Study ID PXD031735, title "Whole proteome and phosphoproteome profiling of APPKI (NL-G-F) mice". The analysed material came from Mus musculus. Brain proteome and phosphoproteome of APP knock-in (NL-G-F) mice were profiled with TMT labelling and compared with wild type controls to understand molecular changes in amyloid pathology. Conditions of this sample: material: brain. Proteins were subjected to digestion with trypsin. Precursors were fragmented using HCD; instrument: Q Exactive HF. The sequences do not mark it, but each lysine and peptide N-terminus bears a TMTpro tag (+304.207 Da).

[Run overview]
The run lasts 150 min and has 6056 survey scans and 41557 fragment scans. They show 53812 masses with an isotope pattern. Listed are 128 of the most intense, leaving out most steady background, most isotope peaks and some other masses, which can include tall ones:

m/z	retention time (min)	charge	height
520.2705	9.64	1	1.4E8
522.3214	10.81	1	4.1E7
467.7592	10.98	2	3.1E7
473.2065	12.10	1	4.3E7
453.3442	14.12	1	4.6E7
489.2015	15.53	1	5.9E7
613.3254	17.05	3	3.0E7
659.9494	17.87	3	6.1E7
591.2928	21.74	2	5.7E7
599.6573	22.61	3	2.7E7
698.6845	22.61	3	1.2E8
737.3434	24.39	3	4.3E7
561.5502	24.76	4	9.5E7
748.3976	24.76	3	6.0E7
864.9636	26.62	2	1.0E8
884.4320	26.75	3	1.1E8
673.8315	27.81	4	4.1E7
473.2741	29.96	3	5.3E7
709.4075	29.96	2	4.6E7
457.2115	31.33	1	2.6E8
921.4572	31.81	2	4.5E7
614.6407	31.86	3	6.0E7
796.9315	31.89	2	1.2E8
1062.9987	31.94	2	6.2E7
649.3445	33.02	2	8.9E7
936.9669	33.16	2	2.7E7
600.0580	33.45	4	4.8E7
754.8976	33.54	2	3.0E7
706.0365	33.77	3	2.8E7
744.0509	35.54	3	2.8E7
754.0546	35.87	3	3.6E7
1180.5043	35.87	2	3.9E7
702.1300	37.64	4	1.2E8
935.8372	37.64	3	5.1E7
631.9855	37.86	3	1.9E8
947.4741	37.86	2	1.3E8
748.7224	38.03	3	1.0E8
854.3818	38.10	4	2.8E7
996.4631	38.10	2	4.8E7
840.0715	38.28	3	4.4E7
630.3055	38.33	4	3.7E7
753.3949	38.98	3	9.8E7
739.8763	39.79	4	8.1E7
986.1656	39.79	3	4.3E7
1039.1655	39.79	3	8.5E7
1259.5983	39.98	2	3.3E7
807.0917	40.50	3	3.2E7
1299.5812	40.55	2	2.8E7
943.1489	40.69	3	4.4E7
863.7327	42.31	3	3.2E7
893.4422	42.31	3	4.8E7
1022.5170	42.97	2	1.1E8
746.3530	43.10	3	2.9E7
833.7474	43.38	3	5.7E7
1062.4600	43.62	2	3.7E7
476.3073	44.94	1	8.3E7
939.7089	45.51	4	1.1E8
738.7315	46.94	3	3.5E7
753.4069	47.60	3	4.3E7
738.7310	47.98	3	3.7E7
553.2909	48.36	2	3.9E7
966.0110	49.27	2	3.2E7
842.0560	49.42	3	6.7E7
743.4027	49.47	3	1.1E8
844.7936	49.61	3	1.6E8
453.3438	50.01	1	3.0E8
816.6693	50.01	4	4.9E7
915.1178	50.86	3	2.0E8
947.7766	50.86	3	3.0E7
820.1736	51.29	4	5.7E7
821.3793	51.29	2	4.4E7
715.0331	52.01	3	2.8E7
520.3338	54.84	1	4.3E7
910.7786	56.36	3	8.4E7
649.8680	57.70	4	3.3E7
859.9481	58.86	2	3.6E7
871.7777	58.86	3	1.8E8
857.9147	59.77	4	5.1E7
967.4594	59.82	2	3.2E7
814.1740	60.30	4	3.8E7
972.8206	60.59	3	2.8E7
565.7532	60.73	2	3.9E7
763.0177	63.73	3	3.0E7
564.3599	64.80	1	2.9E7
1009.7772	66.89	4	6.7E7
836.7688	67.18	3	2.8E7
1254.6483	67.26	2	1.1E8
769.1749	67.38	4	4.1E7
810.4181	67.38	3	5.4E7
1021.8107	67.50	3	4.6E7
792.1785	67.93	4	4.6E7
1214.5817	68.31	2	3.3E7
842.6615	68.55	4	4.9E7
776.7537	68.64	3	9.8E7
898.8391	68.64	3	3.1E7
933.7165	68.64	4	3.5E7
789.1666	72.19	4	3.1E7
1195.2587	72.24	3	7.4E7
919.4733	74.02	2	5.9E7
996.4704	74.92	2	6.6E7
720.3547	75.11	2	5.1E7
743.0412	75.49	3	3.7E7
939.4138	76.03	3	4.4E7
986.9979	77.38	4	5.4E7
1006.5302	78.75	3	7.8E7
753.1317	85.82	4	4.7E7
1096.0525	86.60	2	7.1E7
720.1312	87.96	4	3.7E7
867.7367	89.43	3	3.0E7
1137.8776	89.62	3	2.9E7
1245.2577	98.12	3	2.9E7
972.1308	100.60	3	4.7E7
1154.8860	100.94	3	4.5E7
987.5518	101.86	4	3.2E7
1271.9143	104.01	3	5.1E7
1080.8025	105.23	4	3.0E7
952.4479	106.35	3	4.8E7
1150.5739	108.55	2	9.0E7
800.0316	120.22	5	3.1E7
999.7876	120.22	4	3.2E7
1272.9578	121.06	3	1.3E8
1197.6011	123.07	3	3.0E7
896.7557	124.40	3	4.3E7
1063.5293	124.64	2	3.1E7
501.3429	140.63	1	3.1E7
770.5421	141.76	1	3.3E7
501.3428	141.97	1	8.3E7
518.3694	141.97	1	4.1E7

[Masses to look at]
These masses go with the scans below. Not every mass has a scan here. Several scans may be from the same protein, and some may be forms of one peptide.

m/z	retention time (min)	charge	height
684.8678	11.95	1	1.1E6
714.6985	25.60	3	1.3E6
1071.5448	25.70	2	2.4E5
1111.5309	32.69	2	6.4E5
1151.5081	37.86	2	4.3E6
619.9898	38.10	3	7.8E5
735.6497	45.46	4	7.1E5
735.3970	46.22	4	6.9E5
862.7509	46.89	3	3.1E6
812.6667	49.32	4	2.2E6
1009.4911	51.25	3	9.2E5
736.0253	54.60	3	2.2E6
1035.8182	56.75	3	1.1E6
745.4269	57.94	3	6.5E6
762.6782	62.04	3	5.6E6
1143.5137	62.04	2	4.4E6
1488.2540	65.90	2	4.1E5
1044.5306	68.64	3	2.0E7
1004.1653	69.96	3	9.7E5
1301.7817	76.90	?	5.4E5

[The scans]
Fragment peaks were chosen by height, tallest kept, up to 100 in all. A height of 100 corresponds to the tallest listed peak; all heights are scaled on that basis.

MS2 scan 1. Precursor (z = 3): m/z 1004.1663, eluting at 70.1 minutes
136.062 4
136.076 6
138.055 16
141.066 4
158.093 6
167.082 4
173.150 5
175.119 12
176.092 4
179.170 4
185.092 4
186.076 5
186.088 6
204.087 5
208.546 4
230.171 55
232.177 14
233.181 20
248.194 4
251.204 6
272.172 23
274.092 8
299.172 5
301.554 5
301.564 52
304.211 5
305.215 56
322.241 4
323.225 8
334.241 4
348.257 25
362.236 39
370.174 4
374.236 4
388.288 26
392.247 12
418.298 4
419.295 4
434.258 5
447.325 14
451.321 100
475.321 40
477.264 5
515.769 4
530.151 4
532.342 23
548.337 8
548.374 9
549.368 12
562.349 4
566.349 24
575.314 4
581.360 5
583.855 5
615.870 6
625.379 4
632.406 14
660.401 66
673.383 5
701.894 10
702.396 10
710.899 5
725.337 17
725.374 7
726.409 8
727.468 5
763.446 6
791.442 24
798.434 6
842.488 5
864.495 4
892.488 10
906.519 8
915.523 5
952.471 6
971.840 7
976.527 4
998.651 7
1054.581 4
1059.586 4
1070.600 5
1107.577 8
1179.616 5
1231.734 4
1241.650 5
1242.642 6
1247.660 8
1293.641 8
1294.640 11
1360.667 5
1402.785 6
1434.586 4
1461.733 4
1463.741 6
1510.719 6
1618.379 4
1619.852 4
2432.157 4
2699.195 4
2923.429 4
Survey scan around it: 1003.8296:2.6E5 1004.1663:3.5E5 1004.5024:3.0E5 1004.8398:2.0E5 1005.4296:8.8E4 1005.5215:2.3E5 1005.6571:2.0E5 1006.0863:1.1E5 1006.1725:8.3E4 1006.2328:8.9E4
Peak identities: 136.076 = immonium Y, 299.172 = int. LGQ, 305.215 = tag ion, 334.241 = a1, 362.236 = b1, 447.325 = a2, 451.321 = y1, 475.321 = b2, 532.342 = b3, 548.337 = y2-H2O, 566.349 = y2, 581.360 = y4^2, 615.870 = y5-H3PO4^2, 632.406 = a4, 660.401 = b4, 673.383 = y6-H3PO4^2, 701.894 = y7-H3PO4^2, 702.396 = y7-H3PO4^2 13C, 763.446 = a5, 791.442 = b5, 864.495 = a6, 892.488 = b6, 998.651 = y3, 1107.577 = b8, 1293.641 = b10, 1294.640 = b10 13C, 1402.785 = y7-H3PO4
Peptide candidates: {"GLGQMTTNADTDGDS(ph)YKDK via the M+1 peak": "99%"}
From: Beta-adducin (Add2, Q9QYB8)

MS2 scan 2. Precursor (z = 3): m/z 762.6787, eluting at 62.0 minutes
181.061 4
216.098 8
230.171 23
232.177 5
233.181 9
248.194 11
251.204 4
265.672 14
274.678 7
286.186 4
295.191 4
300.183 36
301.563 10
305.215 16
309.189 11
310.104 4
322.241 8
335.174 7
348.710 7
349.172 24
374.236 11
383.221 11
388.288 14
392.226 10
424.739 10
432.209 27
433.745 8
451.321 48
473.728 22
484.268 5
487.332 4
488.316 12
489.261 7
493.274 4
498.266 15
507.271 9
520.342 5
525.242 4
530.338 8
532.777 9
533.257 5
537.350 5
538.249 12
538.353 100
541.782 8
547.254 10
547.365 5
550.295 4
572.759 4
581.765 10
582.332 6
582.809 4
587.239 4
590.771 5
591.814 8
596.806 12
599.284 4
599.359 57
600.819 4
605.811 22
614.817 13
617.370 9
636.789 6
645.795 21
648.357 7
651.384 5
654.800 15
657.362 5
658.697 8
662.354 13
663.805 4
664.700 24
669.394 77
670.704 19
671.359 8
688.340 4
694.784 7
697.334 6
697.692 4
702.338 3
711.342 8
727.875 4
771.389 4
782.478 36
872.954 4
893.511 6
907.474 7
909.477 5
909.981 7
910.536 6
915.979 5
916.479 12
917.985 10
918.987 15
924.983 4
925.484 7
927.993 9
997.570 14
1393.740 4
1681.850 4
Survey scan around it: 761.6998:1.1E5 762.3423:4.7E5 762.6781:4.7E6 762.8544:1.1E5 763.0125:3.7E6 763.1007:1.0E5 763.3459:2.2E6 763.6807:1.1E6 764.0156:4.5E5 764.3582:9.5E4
Peak identities: 265.672 = b2-H3PO4^2, 305.215 = tag ion, 349.172 = b3-H3PO4^2, 451.321 = y1, 520.342 = y2-H2O, 530.338 = b2-H3PO4, 538.353 = y2, 651.384 = y3-H2O, 669.394 = y3, 697.334 = b3-H3PO4, 782.478 = y4, 893.511 = y5-NH3, 910.536 = y5, 997.570 = y6, 1393.740 = y10-H3PO4
Peptide candidates: {"S(ph)RS(ph)PS(ph)TESQLMSK": "55%", "S(ph)RS(ph)PST(ph)ESQLMSK": "30%", "S(ph)RSPS(ph)T(ph)ESQLMSK": "10%"}
These differ only in where the modification sits.
From: Beta-adducin (Add2, Q9QYB8)

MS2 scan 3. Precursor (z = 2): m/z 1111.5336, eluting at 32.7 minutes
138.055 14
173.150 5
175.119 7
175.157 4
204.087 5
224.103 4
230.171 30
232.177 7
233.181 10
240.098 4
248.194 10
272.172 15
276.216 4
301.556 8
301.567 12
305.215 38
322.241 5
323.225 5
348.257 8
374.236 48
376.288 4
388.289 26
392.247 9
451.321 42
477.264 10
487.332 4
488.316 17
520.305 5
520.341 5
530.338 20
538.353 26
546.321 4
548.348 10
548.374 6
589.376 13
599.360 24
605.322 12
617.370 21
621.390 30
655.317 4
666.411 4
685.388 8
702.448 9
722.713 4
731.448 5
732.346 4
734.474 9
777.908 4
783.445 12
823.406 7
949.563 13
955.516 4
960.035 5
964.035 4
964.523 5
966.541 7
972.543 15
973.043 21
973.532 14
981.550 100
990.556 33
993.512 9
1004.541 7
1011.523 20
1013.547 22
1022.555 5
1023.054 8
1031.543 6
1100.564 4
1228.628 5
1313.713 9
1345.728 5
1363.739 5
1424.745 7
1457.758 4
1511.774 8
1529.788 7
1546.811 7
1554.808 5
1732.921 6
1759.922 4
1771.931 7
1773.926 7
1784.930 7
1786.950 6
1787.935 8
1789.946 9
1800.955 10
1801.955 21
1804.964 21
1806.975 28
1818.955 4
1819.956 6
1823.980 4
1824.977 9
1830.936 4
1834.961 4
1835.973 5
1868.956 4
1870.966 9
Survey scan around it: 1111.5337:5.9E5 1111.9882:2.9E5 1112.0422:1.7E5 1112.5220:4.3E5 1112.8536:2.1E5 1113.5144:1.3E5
Peak identities: 305.215 = tag ion, 392.247 = b1, 451.321 = y1, 520.341 = y2-H2O, 530.338 = b2-H2O, 538.353 = y2, 548.348 = b2, 617.370 = b3-H3PO4, 621.390 = y3-CH4SO, 685.388 = y3, 734.474 = y4-CH4SO, 1031.543 = b7-H3PO4
Peptide candidates: {"SRS(ph)PSTES(ph)QLM(ox)SK": "40%", "SRS(ph)PS(ph)TESQLM(ox)SK": "25%", "SRS(ph)PST(ph)ESQLM(ox)SK": "15%", "something else": "20%"}
These differ only in where the modification sits.
From: Beta-adducin (Add2, Q9QYB8)

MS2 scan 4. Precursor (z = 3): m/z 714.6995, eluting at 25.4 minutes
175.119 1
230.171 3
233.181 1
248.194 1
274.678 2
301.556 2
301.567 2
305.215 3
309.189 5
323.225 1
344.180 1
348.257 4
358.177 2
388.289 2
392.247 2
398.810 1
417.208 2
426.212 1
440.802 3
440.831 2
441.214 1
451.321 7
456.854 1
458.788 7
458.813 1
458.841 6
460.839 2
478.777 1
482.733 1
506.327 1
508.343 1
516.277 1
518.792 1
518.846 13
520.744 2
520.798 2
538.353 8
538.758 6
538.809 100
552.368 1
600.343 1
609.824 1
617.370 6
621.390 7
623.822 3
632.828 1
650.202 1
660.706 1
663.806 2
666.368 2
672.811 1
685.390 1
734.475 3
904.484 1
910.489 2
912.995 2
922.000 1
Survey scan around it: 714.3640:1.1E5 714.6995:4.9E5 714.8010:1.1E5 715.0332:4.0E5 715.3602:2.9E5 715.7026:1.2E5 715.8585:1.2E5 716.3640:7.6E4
Peak identities: 274.678 = b2^2, 305.215 = tag ion, 309.189 = b3-H3PO4^2, 358.177 = b3^2, 392.247 = b1, 441.214 = b5-H2O^2, 451.321 = y1, 516.277 = b7-H3PO4^2, 538.353 = y2, 617.370 = b3-H3PO4, 621.390 = y3-CH4SO, 623.822 = b9-H3PO4^2, 663.806 = b9-H2O^2, 672.811 = b9^2, 685.390 = y3, 734.475 = y4-CH4SO
Peptide candidates: {"SRS(ph)PSTESQLM(ox)SK": "98%"}
From: Beta-adducin (Add2, Q9QYB8)

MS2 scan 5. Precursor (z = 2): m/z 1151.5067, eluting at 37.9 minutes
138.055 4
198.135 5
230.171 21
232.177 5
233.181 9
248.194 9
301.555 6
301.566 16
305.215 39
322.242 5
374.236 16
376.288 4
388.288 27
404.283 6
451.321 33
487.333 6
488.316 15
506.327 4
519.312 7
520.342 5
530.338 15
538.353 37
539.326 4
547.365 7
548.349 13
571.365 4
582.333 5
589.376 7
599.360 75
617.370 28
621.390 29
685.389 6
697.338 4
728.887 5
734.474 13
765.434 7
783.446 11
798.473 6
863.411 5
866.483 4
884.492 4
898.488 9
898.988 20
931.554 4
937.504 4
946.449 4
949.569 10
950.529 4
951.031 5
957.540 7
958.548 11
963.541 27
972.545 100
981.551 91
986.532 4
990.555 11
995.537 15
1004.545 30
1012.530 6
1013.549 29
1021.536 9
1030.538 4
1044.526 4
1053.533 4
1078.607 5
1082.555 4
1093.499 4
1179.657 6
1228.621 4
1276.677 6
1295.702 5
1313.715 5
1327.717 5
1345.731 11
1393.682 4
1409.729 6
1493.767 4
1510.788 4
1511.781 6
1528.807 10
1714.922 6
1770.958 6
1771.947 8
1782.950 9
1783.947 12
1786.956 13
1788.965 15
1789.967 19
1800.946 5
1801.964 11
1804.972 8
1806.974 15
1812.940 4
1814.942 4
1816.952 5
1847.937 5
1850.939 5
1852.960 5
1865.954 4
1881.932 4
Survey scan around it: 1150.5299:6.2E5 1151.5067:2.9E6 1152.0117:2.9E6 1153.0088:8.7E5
Peak identities: 305.215 = tag ion, 451.321 = y1, 520.342 = y2-H2O, 530.338 = b2-H3PO4, 538.353 = y2, 621.390 = y3-CH4SO, 685.389 = y3, 697.338 = b3-H3PO4, 734.474 = y4-CH4SO, 798.473 = y4, 949.569 = y6-CH4SO, 1078.607 = y7-CH4SO, 1179.657 = y8-CH4SO, 1409.729 = y10-H3PO4
Peptide candidates: {"S(ph)RS(ph)PS(ph)TESQLM(ox)SK": "20%", "SRS(ph)PS(ph)T(ph)ESQLM(ox)SK": "15%", "SRS(ph)PS(ph)TES(ph)QLM(ox)SK": "15%", "S(ph)RS(ph)PST(ph)ESQLM(ox)SK": "10%", "something else": "40%"}
These differ only in where the modification sits.
From: Beta-adducin (Add2, Q9QYB8), if the peptide is right

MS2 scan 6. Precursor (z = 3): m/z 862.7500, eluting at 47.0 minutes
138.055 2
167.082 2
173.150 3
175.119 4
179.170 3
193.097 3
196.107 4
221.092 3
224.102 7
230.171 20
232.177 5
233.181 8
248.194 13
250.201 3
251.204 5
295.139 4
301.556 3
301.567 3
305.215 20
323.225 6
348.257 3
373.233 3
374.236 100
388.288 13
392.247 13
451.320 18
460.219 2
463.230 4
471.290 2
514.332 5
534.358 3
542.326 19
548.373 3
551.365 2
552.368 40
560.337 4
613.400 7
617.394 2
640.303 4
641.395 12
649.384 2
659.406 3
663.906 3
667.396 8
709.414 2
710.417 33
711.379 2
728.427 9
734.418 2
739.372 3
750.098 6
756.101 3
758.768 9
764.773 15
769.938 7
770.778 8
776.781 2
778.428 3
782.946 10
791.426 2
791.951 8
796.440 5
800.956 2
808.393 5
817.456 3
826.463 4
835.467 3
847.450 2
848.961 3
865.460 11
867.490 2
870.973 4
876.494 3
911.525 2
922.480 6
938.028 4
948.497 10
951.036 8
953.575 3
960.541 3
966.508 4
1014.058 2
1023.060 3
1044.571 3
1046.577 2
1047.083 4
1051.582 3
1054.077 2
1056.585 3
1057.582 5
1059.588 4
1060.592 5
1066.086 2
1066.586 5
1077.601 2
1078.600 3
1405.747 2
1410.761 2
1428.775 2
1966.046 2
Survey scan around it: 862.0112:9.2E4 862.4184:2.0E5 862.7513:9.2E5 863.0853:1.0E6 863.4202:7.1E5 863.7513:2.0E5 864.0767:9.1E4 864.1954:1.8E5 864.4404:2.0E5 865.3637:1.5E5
Peak identities: 305.215 = tag ion, 451.320 = y1, 471.290 = b2-H3PO4, 534.358 = y2-H2O, 542.326 = b3-H3PO4, 552.368 = y2, 617.394 = int. PSK, 640.303 = b3, 641.395 = b4-H3PO4, 649.384 = y3-H2O, 667.396 = y3, 711.379 = a4, 739.372 = b4, 778.428 = y4-H2O, 791.951 = y9-H3PO4^2, 796.440 = y4, 808.393 = b5-H3PO4, 865.460 = y5-H3PO4, 966.508 = y6-H3PO4
Peptide candidates: {"S(ph)PAVS(ph)PSKTS(ph)EDTK": "80%", "S(ph)PAVSPS(ph)KTS(ph)EDTK": "5%", "S(ph)PAVS(ph)PSKT(ph)SEDTK": "5%"}
These differ only in where the modification sits.
From: Beta-adducin (Add2, Q9QYB8)

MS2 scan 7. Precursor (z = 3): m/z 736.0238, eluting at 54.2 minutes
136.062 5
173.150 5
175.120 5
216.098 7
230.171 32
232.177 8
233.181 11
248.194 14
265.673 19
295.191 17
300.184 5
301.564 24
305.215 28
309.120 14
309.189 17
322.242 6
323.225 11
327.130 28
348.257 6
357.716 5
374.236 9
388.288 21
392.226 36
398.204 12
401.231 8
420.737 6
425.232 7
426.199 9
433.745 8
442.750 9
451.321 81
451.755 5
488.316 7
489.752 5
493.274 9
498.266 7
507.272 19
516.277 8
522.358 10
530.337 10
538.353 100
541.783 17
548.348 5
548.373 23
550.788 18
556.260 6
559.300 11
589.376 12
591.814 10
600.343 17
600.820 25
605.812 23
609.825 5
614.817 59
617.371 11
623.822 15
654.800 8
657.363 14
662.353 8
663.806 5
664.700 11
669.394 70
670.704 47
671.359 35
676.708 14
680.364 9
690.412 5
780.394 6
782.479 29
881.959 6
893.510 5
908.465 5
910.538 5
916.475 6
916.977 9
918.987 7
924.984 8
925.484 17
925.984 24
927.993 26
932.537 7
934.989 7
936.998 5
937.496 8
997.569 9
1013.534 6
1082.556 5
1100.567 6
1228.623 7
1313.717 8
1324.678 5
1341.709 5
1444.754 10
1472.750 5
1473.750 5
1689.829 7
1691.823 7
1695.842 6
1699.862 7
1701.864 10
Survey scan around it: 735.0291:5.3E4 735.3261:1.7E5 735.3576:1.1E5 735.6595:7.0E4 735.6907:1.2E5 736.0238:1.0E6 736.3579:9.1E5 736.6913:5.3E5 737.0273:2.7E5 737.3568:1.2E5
Peak identities: 265.673 = b2-H3PO4^2, 305.215 = tag ion, 309.189 = b3-H3PO4^2, 357.716 = b4-H3PO4^2, 401.231 = b5-H3PO4^2, 451.321 = y1, 451.755 = b6-H3PO4^2, 516.277 = b7-H3PO4^2, 530.337 = b2-H3PO4, 538.353 = y2, 556.260 = b7-H2O^2, 617.371 = b3-H3PO4, 663.806 = b9-H3PO4^2, 669.394 = y3, 782.479 = y4, 893.510 = y5-NH3, 910.538 = y5
Peptide candidates: {"S(ph)RSPSTES(ph)QLMSK": "35%", "SRS(ph)PSTES(ph)QLMSK": "20%", "S(ph)RSPST(ph)ESQLMSK": "20%", "SRS(ph)PST(ph)ESQLMSK": "15%"}
These differ only in where the modification sits.
From: Beta-adducin (Add2, Q9QYB8)

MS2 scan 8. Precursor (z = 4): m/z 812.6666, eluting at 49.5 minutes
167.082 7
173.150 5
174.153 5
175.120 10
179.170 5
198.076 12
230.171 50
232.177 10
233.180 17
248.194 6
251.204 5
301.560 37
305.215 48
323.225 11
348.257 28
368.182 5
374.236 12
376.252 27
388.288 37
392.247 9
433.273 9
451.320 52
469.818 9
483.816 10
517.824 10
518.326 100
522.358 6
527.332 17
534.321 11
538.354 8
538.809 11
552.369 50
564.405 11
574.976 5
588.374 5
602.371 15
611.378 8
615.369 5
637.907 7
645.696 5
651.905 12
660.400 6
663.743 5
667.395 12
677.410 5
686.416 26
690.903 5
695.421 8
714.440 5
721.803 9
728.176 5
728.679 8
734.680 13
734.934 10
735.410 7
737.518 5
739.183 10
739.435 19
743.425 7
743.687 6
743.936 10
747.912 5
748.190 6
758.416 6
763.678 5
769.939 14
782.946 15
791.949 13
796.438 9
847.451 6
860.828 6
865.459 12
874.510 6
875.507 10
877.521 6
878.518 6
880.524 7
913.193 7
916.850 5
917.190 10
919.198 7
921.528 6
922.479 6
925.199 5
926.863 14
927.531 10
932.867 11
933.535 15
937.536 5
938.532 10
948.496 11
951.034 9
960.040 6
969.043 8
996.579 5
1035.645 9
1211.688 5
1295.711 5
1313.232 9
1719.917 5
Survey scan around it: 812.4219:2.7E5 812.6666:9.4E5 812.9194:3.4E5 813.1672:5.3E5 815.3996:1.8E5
Peak identities: 305.215 = tag ion, 348.257 = a1, 376.252 = b1, 433.273 = b2, 451.320 = y1, 483.816 = b4^2, 518.326 = b5-H3PO4^2, 534.321 = b3, 552.369 = y2, 602.371 = b7-H3PO4^2, 651.905 = b8-H3PO4^2, 667.395 = y3, 735.410 = b9-H3PO4^2, 743.425 = y8-H3PO4^2, 791.949 = y9-H3PO4^2, 796.438 = y4, 865.459 = y5-H3PO4, 1035.645 = b5-H3PO4
Peptide candidates: {"AGTKS(ph)PAVS(ph)PSKTS(ph)EDTK": "65%", "AGTKS(ph)PAVS(ph)PS(ph)KTSEDTK": "15%", "AGTKS(ph)PAVS(ph)PSKT(ph)SEDTK": "15%"}
These differ only in where the modification sits.
From: Beta-adducin (Add2, Q9QYB8)

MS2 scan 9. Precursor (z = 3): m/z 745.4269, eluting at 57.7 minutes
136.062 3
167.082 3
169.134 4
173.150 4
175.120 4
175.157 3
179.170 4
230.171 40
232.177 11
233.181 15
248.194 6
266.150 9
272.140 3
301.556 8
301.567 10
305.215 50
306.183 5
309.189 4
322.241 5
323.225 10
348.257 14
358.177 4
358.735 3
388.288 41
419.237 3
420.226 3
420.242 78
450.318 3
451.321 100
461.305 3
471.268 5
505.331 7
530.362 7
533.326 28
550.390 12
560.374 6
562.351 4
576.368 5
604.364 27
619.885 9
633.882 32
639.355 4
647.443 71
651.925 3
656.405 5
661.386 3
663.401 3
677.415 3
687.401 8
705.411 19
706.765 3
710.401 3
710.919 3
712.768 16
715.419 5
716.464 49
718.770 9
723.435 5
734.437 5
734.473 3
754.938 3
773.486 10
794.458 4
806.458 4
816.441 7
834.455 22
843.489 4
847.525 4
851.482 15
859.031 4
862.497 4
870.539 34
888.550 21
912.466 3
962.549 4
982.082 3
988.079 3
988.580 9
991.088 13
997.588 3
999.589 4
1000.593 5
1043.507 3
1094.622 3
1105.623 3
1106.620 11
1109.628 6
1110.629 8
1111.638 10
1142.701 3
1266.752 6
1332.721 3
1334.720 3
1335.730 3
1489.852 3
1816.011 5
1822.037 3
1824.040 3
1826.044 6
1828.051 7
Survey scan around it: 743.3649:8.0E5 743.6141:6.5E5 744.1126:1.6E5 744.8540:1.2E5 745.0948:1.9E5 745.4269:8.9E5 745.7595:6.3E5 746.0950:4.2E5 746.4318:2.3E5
Peak identities: 305.215 = tag ion, 358.735 = y4-H3PO4^2, 420.242 = b1, 451.321 = y1, 505.331 = a2, 530.362 = int. KP, 533.326 = b2, 550.390 = y2, 562.351 = int. EK, 576.368 = a3, 604.364 = b3, 633.882 = b6^2, 647.443 = y3, 651.925 = y7-H3PO4^2, 663.401 = int. TEK, 677.415 = a4, 687.401 = b4-H2O, 705.411 = b4, 710.919 = b8^2, 712.768 = prec-H3PO4^3, 716.464 = y4-H3PO4, 734.437 = int. ATEK, 773.486 = y5-H3PO4, 806.458 = a5, 816.441 = b5-H2O, 834.455 = b5, 843.489 = b11-H3PO4^2, 851.482 = y10^2, 859.031 = y11-H3PO4^2, 870.539 = y6-H3PO4, 1266.752 = b6, 1489.852 = b9-H3PO4
Peptide candidates: {"DIATEKPGS(ph)PVK": "99%"}
From: Beta-adducin (Add2, Q9QYB8)

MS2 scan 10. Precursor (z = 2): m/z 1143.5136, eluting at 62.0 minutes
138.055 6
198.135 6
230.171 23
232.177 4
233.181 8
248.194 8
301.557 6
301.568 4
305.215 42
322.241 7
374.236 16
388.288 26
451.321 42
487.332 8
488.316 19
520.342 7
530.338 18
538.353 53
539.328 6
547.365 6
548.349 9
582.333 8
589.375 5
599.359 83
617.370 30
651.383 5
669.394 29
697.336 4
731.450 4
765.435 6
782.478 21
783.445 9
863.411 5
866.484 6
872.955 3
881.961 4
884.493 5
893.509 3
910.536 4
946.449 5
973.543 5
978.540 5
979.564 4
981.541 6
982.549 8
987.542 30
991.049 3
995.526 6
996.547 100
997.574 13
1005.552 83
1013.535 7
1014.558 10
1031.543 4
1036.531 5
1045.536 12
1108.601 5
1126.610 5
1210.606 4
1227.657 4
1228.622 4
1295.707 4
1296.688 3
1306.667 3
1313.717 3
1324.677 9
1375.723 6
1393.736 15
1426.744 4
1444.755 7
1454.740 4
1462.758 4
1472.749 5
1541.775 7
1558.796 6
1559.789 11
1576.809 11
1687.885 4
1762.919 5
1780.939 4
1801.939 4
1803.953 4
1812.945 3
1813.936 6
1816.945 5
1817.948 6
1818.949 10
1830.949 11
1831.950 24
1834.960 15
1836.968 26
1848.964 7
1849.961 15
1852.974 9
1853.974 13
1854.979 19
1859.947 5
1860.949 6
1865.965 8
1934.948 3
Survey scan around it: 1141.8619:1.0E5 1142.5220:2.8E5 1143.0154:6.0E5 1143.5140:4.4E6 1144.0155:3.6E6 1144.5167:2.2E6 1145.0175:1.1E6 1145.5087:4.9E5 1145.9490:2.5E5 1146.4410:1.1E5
Peak identities: 305.215 = tag ion, 451.321 = y1, 520.342 = y2-H2O, 530.338 = b2-H3PO4, 538.353 = y2, 651.383 = y3-H2O, 669.394 = y3, 697.336 = b3-H3PO4, 782.478 = y4, 893.509 = y5-NH3, 910.536 = y5, 979.564 = y6-H2O, 997.574 = y6, 1108.601 = y7-H2O, 1126.610 = y7, 1227.657 = y8, 1296.688 = y9-H3PO4, 1393.736 = y10-H3PO4
Peptide candidates: {"S(ph)RS(ph)PS(ph)TESQLMSK": "90%", "S(ph)RS(ph)PST(ph)ESQLMSK": "5%"}
These differ only in where the modification sits.
From: Beta-adducin (Add2, Q9QYB8)

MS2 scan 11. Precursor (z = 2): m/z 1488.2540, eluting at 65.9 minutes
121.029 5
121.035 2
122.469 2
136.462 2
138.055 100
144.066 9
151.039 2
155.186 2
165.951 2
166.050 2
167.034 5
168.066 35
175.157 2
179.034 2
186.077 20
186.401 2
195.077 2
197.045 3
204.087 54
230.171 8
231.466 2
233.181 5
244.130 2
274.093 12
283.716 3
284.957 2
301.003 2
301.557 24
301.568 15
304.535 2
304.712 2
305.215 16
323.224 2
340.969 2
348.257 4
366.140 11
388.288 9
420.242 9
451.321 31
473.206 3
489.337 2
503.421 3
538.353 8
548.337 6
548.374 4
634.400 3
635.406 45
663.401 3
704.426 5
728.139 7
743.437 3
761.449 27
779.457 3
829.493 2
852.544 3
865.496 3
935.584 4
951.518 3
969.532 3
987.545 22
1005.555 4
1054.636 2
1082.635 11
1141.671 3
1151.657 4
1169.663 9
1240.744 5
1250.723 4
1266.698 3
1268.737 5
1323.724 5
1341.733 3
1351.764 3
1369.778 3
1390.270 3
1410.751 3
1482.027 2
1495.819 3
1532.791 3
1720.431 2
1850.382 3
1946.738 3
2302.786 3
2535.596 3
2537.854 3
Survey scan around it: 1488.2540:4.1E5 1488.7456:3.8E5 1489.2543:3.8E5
Peak identities: 305.215 = tag ion, 420.242 = b1, 451.321 = y1, 538.353 = y2, 635.406 = y3, 663.401 = int. KTE, 704.426 = y4-H3PO4, 761.449 = y5-H3PO4, 852.544 = b2, 935.584 = b3-H2O, 987.545 = y7-H3PO4, 1054.636 = a4, 1082.635 = b4, 1141.671 = a5, 1151.657 = b5-H2O, 1169.663 = b5, 1240.744 = a6, 1250.723 = b6-H2O, 1268.737 = b6, 1341.733 = y11-H3PO4, 1351.764 = b7-H2O, 1369.778 = b7, 1495.819 = b9-H3PO4
Peptide candidates: {"DKTESVTS(ph)GPLSPEGS(ph)PSK": "60%", "DKTESVTS(ph)GPLS(ph)PEGSPSK": "30%"}
These differ only in where the modification sits.
From: Beta-adducin (Add2, Q9QYB8)

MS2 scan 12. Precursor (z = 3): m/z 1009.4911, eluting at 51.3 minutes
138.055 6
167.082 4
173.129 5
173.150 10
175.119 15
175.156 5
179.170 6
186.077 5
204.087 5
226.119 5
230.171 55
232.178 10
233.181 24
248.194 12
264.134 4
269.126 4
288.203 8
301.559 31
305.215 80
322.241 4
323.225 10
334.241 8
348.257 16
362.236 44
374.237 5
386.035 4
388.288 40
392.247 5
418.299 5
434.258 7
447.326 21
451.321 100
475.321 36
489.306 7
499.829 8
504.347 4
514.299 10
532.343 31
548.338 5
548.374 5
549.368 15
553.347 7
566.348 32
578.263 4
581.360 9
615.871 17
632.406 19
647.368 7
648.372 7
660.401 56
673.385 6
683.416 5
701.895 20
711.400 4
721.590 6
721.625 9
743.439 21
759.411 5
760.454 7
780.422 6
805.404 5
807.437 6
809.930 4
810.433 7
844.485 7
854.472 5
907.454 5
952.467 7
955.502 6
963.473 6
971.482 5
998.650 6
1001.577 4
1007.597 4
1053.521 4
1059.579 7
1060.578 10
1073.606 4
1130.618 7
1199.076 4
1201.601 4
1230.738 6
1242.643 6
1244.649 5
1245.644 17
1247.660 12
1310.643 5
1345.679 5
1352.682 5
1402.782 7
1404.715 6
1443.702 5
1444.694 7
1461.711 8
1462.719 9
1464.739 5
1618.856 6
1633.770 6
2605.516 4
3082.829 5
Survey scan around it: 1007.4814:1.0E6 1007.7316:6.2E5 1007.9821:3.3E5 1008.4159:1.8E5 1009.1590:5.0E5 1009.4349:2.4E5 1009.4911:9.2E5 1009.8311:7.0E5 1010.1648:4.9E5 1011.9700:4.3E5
Peak identities: 305.215 = tag ion, 334.241 = a1, 362.236 = b1, 447.326 = a2, 451.321 = y1, 475.321 = b2, 499.829 = y3^2, 504.347 = a3, 532.343 = b3, 548.338 = y2-H2O, 566.348 = y2, 581.360 = y4^2, 615.871 = y5-H3PO4^2, 632.406 = a4, 660.401 = b4, 673.385 = y6-H3PO4^2, 701.895 = y7-H3PO4^2, 711.400 = int. YKD, 743.439 = b5-CH4SO, 759.411 = y8-H3PO4^2, 807.437 = b5, 809.930 = y9-H3PO4^2, 810.433 = y9-H3PO4^2 13C, 844.485 = b6-CH4SO, 998.650 = y3, 1059.579 = b8-CH4SO, 1060.578 = b8-CH4SO 13C, 1130.618 = b9-CH4SO, 1230.738 = y5-H3PO4, 1245.644 = b10-CH4SO, 1402.782 = y7-H3PO4, 1461.711 = b12-CH4SO, 1462.719 = b12-CH4SO 13C, 1618.856 = y9-H3PO4, 1633.770 = b14-CH4SO
Peptide candidates: {"GLGQM(ox)TTNADTDGDS(ph)YKDK via the M+1 peak": "95%"}
From: Beta-adducin (Add2, Q9QYB8)

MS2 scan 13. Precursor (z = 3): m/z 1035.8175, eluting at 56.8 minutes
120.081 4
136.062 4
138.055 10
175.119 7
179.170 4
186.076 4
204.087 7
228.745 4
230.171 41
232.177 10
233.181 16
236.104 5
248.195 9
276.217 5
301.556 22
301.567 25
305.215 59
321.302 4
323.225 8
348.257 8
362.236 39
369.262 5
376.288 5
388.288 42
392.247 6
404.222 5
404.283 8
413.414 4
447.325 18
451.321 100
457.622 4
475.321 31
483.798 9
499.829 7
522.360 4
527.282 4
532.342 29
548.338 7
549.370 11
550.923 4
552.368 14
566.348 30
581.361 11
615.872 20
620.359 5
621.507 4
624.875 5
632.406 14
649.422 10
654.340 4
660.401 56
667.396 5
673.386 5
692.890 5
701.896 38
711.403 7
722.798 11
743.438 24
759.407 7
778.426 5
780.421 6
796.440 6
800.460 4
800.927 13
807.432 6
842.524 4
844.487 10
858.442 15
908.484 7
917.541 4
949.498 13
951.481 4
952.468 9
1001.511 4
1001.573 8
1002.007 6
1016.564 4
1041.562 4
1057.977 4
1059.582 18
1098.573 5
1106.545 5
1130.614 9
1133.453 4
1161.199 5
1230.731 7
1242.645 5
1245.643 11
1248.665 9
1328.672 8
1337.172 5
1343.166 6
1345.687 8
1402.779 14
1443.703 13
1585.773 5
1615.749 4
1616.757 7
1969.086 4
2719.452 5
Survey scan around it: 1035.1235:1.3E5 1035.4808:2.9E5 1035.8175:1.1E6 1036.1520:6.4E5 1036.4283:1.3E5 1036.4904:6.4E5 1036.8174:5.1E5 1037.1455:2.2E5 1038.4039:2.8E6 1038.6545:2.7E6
Peak identities: 305.215 = tag ion, 362.236 = b1, 447.325 = a2, 451.321 = y1, 475.321 = b2, 499.829 = y3^2, 532.342 = b3, 548.338 = y2-H2O, 566.348 = y2, 581.361 = y4^2, 615.872 = y5-H3PO4^2, 632.406 = a4, 660.401 = b4, 673.386 = y6-H3PO4^2, 701.896 = y7-H3PO4^2, 711.403 = int. YKD, 743.438 = b5-CH4SO, 759.407 = y8-H3PO4^2, 807.432 = b5, 844.487 = b6-CH4SO, 908.484 = b6, 1230.731 = y5-H3PO4, 1402.779 = y7-H3PO4
Peptide candidates: {"GLGQM(ox)TT(ph)NADTDGDS(ph)YKDK": "55%", "GLGQM(ox)TTNADT(ph)DGDS(ph)YKDK": "40%"}
These differ only in where the modification sits.
From: Beta-adducin (Add2, Q9QYB8)

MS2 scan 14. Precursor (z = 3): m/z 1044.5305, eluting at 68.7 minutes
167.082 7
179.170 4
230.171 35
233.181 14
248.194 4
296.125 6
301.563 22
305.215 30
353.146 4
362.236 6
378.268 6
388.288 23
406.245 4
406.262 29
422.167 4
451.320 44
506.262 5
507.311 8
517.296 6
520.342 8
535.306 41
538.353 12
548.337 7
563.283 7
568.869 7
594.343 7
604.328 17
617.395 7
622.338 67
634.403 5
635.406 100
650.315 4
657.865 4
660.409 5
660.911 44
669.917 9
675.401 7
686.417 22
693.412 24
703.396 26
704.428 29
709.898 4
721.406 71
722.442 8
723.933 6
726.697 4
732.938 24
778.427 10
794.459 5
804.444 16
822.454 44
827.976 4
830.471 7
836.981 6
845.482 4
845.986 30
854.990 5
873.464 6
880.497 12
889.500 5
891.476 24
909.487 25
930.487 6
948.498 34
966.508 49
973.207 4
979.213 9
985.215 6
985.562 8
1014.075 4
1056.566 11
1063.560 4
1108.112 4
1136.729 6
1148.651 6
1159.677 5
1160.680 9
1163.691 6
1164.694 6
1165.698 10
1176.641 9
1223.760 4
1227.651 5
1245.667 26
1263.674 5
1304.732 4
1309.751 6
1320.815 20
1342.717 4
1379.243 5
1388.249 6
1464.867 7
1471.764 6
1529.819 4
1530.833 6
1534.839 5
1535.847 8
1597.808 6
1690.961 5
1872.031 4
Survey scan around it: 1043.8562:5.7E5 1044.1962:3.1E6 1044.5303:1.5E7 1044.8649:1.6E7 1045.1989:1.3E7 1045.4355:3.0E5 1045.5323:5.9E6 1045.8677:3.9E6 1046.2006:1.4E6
Peak identities: 305.215 = tag ion, 378.268 = a1, 406.262 = b1, 451.320 = y1, 507.311 = a2, 517.296 = b2-H2O, 520.342 = y2-H2O, 535.306 = b2, 538.353 = y2, 568.869 = y5-H3PO4^2, 594.343 = a3, 604.328 = b3-H2O, 617.395 = y3-H2O, 622.338 = b3, 635.406 = y3, 660.911 = y7-H3PO4^2, 693.412 = a4, 703.396 = b4-H2O, 704.428 = y4-H3PO4, 709.898 = y7^2, 721.406 = b4, 732.938 = y9-H3PO4^2, 794.459 = a5, 804.444 = b5-H2O, 822.454 = b5, 845.986 = y11-H3PO4^2, 891.476 = b6-H2O, 909.487 = b6, 948.498 = b7-H2O, 966.508 = b7, 1063.560 = b8, 1136.729 = y5-H3PO4, 1148.651 = a9, 1176.641 = b9, 1223.760 = y6-H3PO4, 1245.667 = b10-H3PO4, 1320.815 = y7-H3PO4, 1342.717 = b11-H3PO4, 1464.867 = y9-H3PO4, 1471.764 = b12-H3PO4, 1690.961 = y11-H3PO4
Peptide candidates: {"TESVTSGPLS(ph)PEGSPSKS(ph)PSK": "98%"}
From: Beta-adducin (Add2, Q9QYB8)

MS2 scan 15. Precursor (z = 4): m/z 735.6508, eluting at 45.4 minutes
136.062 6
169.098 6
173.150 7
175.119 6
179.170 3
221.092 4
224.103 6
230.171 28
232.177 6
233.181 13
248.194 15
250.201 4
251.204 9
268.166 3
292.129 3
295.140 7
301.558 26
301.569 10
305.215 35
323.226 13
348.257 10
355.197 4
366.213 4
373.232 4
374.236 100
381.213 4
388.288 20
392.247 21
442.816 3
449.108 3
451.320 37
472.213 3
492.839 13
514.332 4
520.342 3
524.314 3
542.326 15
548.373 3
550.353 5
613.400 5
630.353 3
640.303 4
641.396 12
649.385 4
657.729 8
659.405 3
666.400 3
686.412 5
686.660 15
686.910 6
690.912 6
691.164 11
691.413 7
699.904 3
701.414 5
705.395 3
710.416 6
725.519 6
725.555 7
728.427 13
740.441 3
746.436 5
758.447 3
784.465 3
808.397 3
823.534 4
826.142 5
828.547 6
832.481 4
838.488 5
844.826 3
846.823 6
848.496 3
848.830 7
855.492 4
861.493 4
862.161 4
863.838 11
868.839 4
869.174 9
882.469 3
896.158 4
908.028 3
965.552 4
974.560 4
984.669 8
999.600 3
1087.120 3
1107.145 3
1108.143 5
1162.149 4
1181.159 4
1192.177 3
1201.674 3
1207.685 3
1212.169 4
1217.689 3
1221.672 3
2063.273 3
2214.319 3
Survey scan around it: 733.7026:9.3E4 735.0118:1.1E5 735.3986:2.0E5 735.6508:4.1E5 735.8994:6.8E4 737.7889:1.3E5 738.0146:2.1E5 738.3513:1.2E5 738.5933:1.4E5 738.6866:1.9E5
Peak identities: 305.215 = tag ion, 451.320 = y1, 472.213 = b1, 492.839 = y3^2, 542.326 = b3-H3PO4, 550.353 = y4^2, 640.303 = b3, 641.396 = b4-H3PO4, 649.385 = y6-H3PO4^2, 699.904 = y7-H3PO4^2, 728.427 = b5-H3PO4, 808.397 = b5-H2O, 984.669 = y3
Peptide candidates: {"S(ph)PAVSPSKTS(ph)EDTKK via the M+1 peak": "80%", "S(ph)PAVSPSKT(ph)SEDTKK via the M+1 peak": "5%", "something else": "15%"}
These differ only in where the modification sits.
From: Beta-adducin (Add2, Q9QYB8)

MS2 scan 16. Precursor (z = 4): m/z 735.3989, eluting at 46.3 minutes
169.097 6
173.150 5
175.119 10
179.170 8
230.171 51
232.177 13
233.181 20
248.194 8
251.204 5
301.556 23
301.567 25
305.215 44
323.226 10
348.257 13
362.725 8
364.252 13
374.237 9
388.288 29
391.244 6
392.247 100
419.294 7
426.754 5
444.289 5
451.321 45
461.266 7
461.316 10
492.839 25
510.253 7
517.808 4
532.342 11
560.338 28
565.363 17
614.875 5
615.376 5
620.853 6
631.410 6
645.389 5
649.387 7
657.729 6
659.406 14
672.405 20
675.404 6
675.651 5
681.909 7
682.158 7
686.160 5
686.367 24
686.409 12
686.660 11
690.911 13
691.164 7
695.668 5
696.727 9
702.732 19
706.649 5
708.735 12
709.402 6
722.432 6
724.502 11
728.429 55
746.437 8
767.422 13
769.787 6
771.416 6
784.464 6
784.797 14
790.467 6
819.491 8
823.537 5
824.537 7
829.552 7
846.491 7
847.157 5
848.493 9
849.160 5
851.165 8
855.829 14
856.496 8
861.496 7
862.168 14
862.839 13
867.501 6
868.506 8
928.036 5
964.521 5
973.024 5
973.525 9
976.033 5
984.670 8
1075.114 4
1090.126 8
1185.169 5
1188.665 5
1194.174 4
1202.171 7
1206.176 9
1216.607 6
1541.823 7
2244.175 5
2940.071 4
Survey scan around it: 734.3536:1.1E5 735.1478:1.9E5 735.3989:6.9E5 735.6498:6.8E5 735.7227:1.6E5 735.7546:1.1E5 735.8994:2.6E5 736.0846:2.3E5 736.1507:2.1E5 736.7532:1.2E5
Peak identities: 305.215 = tag ion, 364.252 = a1, 392.247 = b1, 451.321 = y1, 492.839 = y3^2, 532.342 = a3, 560.338 = b3, 614.875 = y5^2, 615.376 = y5^2 13C, 631.410 = a4, 649.387 = y6-H3PO4^2, 659.406 = b4, 681.909 = b8^2, 728.429 = b5-H2O, 746.437 = b5, 984.670 = y3
Peptide candidates: {"SPAVSPSKT(ph)S(ph)EDTKK": "55%", "SPAVSPS(ph)KTS(ph)EDTKK": "20%", "SPAVS(ph)PSKTS(ph)EDTKK": "15%"}
These differ only in where the modification sits.
From: Beta-adducin (Add2, Q9QYB8)

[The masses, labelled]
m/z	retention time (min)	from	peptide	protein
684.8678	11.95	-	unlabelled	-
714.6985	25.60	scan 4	SRS(ph)PSTESQLM(ox)SK	Add2
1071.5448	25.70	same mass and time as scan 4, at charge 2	SRS(ph)PSTESQLM(ox)SK	Add2
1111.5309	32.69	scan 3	SRS(ph)PSTES(ph)QLM(ox)SK (site uncertain)	Add2
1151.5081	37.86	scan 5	S(ph)RS(ph)PS(ph)TESQLM(ox)SK (only a guess)	Add2, if the peptide is right
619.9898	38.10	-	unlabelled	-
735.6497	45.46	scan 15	S(ph)PAVSPSKTS(ph)EDTKK via the M+1 peak (site uncertain)	Add2
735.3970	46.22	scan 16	SPAVSPSKT(ph)S(ph)EDTKK (site uncertain)	Add2
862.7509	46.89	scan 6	S(ph)PAVS(ph)PSKTS(ph)EDTK (site uncertain)	Add2
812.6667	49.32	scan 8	AGTKS(ph)PAVS(ph)PSKTS(ph)EDTK (site uncertain)	Add2
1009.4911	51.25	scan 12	GLGQM(ox)TTNADTDGDS(ph)YKDK via the M+1 peak	Add2
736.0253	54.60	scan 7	S(ph)RSPSTES(ph)QLMSK (site uncertain)	Add2
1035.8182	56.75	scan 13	GLGQM(ox)TT(ph)NADTDGDS(ph)YKDK (site uncertain)	Add2
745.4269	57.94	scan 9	DIATEKPGS(ph)PVK	Add2
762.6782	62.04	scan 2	S(ph)RS(ph)PS(ph)TESQLMSK (site uncertain)	Add2
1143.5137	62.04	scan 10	S(ph)RS(ph)PS(ph)TESQLMSK (site uncertain)	Add2
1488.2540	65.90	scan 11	DKTESVTS(ph)GPLSPEGS(ph)PSK (site uncertain)	Add2
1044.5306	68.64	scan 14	TESVTSGPLS(ph)PEGSPSKS(ph)PSK	Add2
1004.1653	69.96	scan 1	GLGQMTTNADTDGDS(ph)YKDK via the M+1 peak	Add2
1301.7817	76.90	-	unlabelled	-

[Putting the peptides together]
- Scans 1, 2, 3, 4, 6, 7, 8, 9, 10, 11, 12, 13, 14, 15 and 16: 8 peptides of Beta-adducin (Add2, Q9QYB8). These scans cover residues 528-540, 586-597, 610-628 and 664-703 of its 725 residues. Scan 5 may belong here too.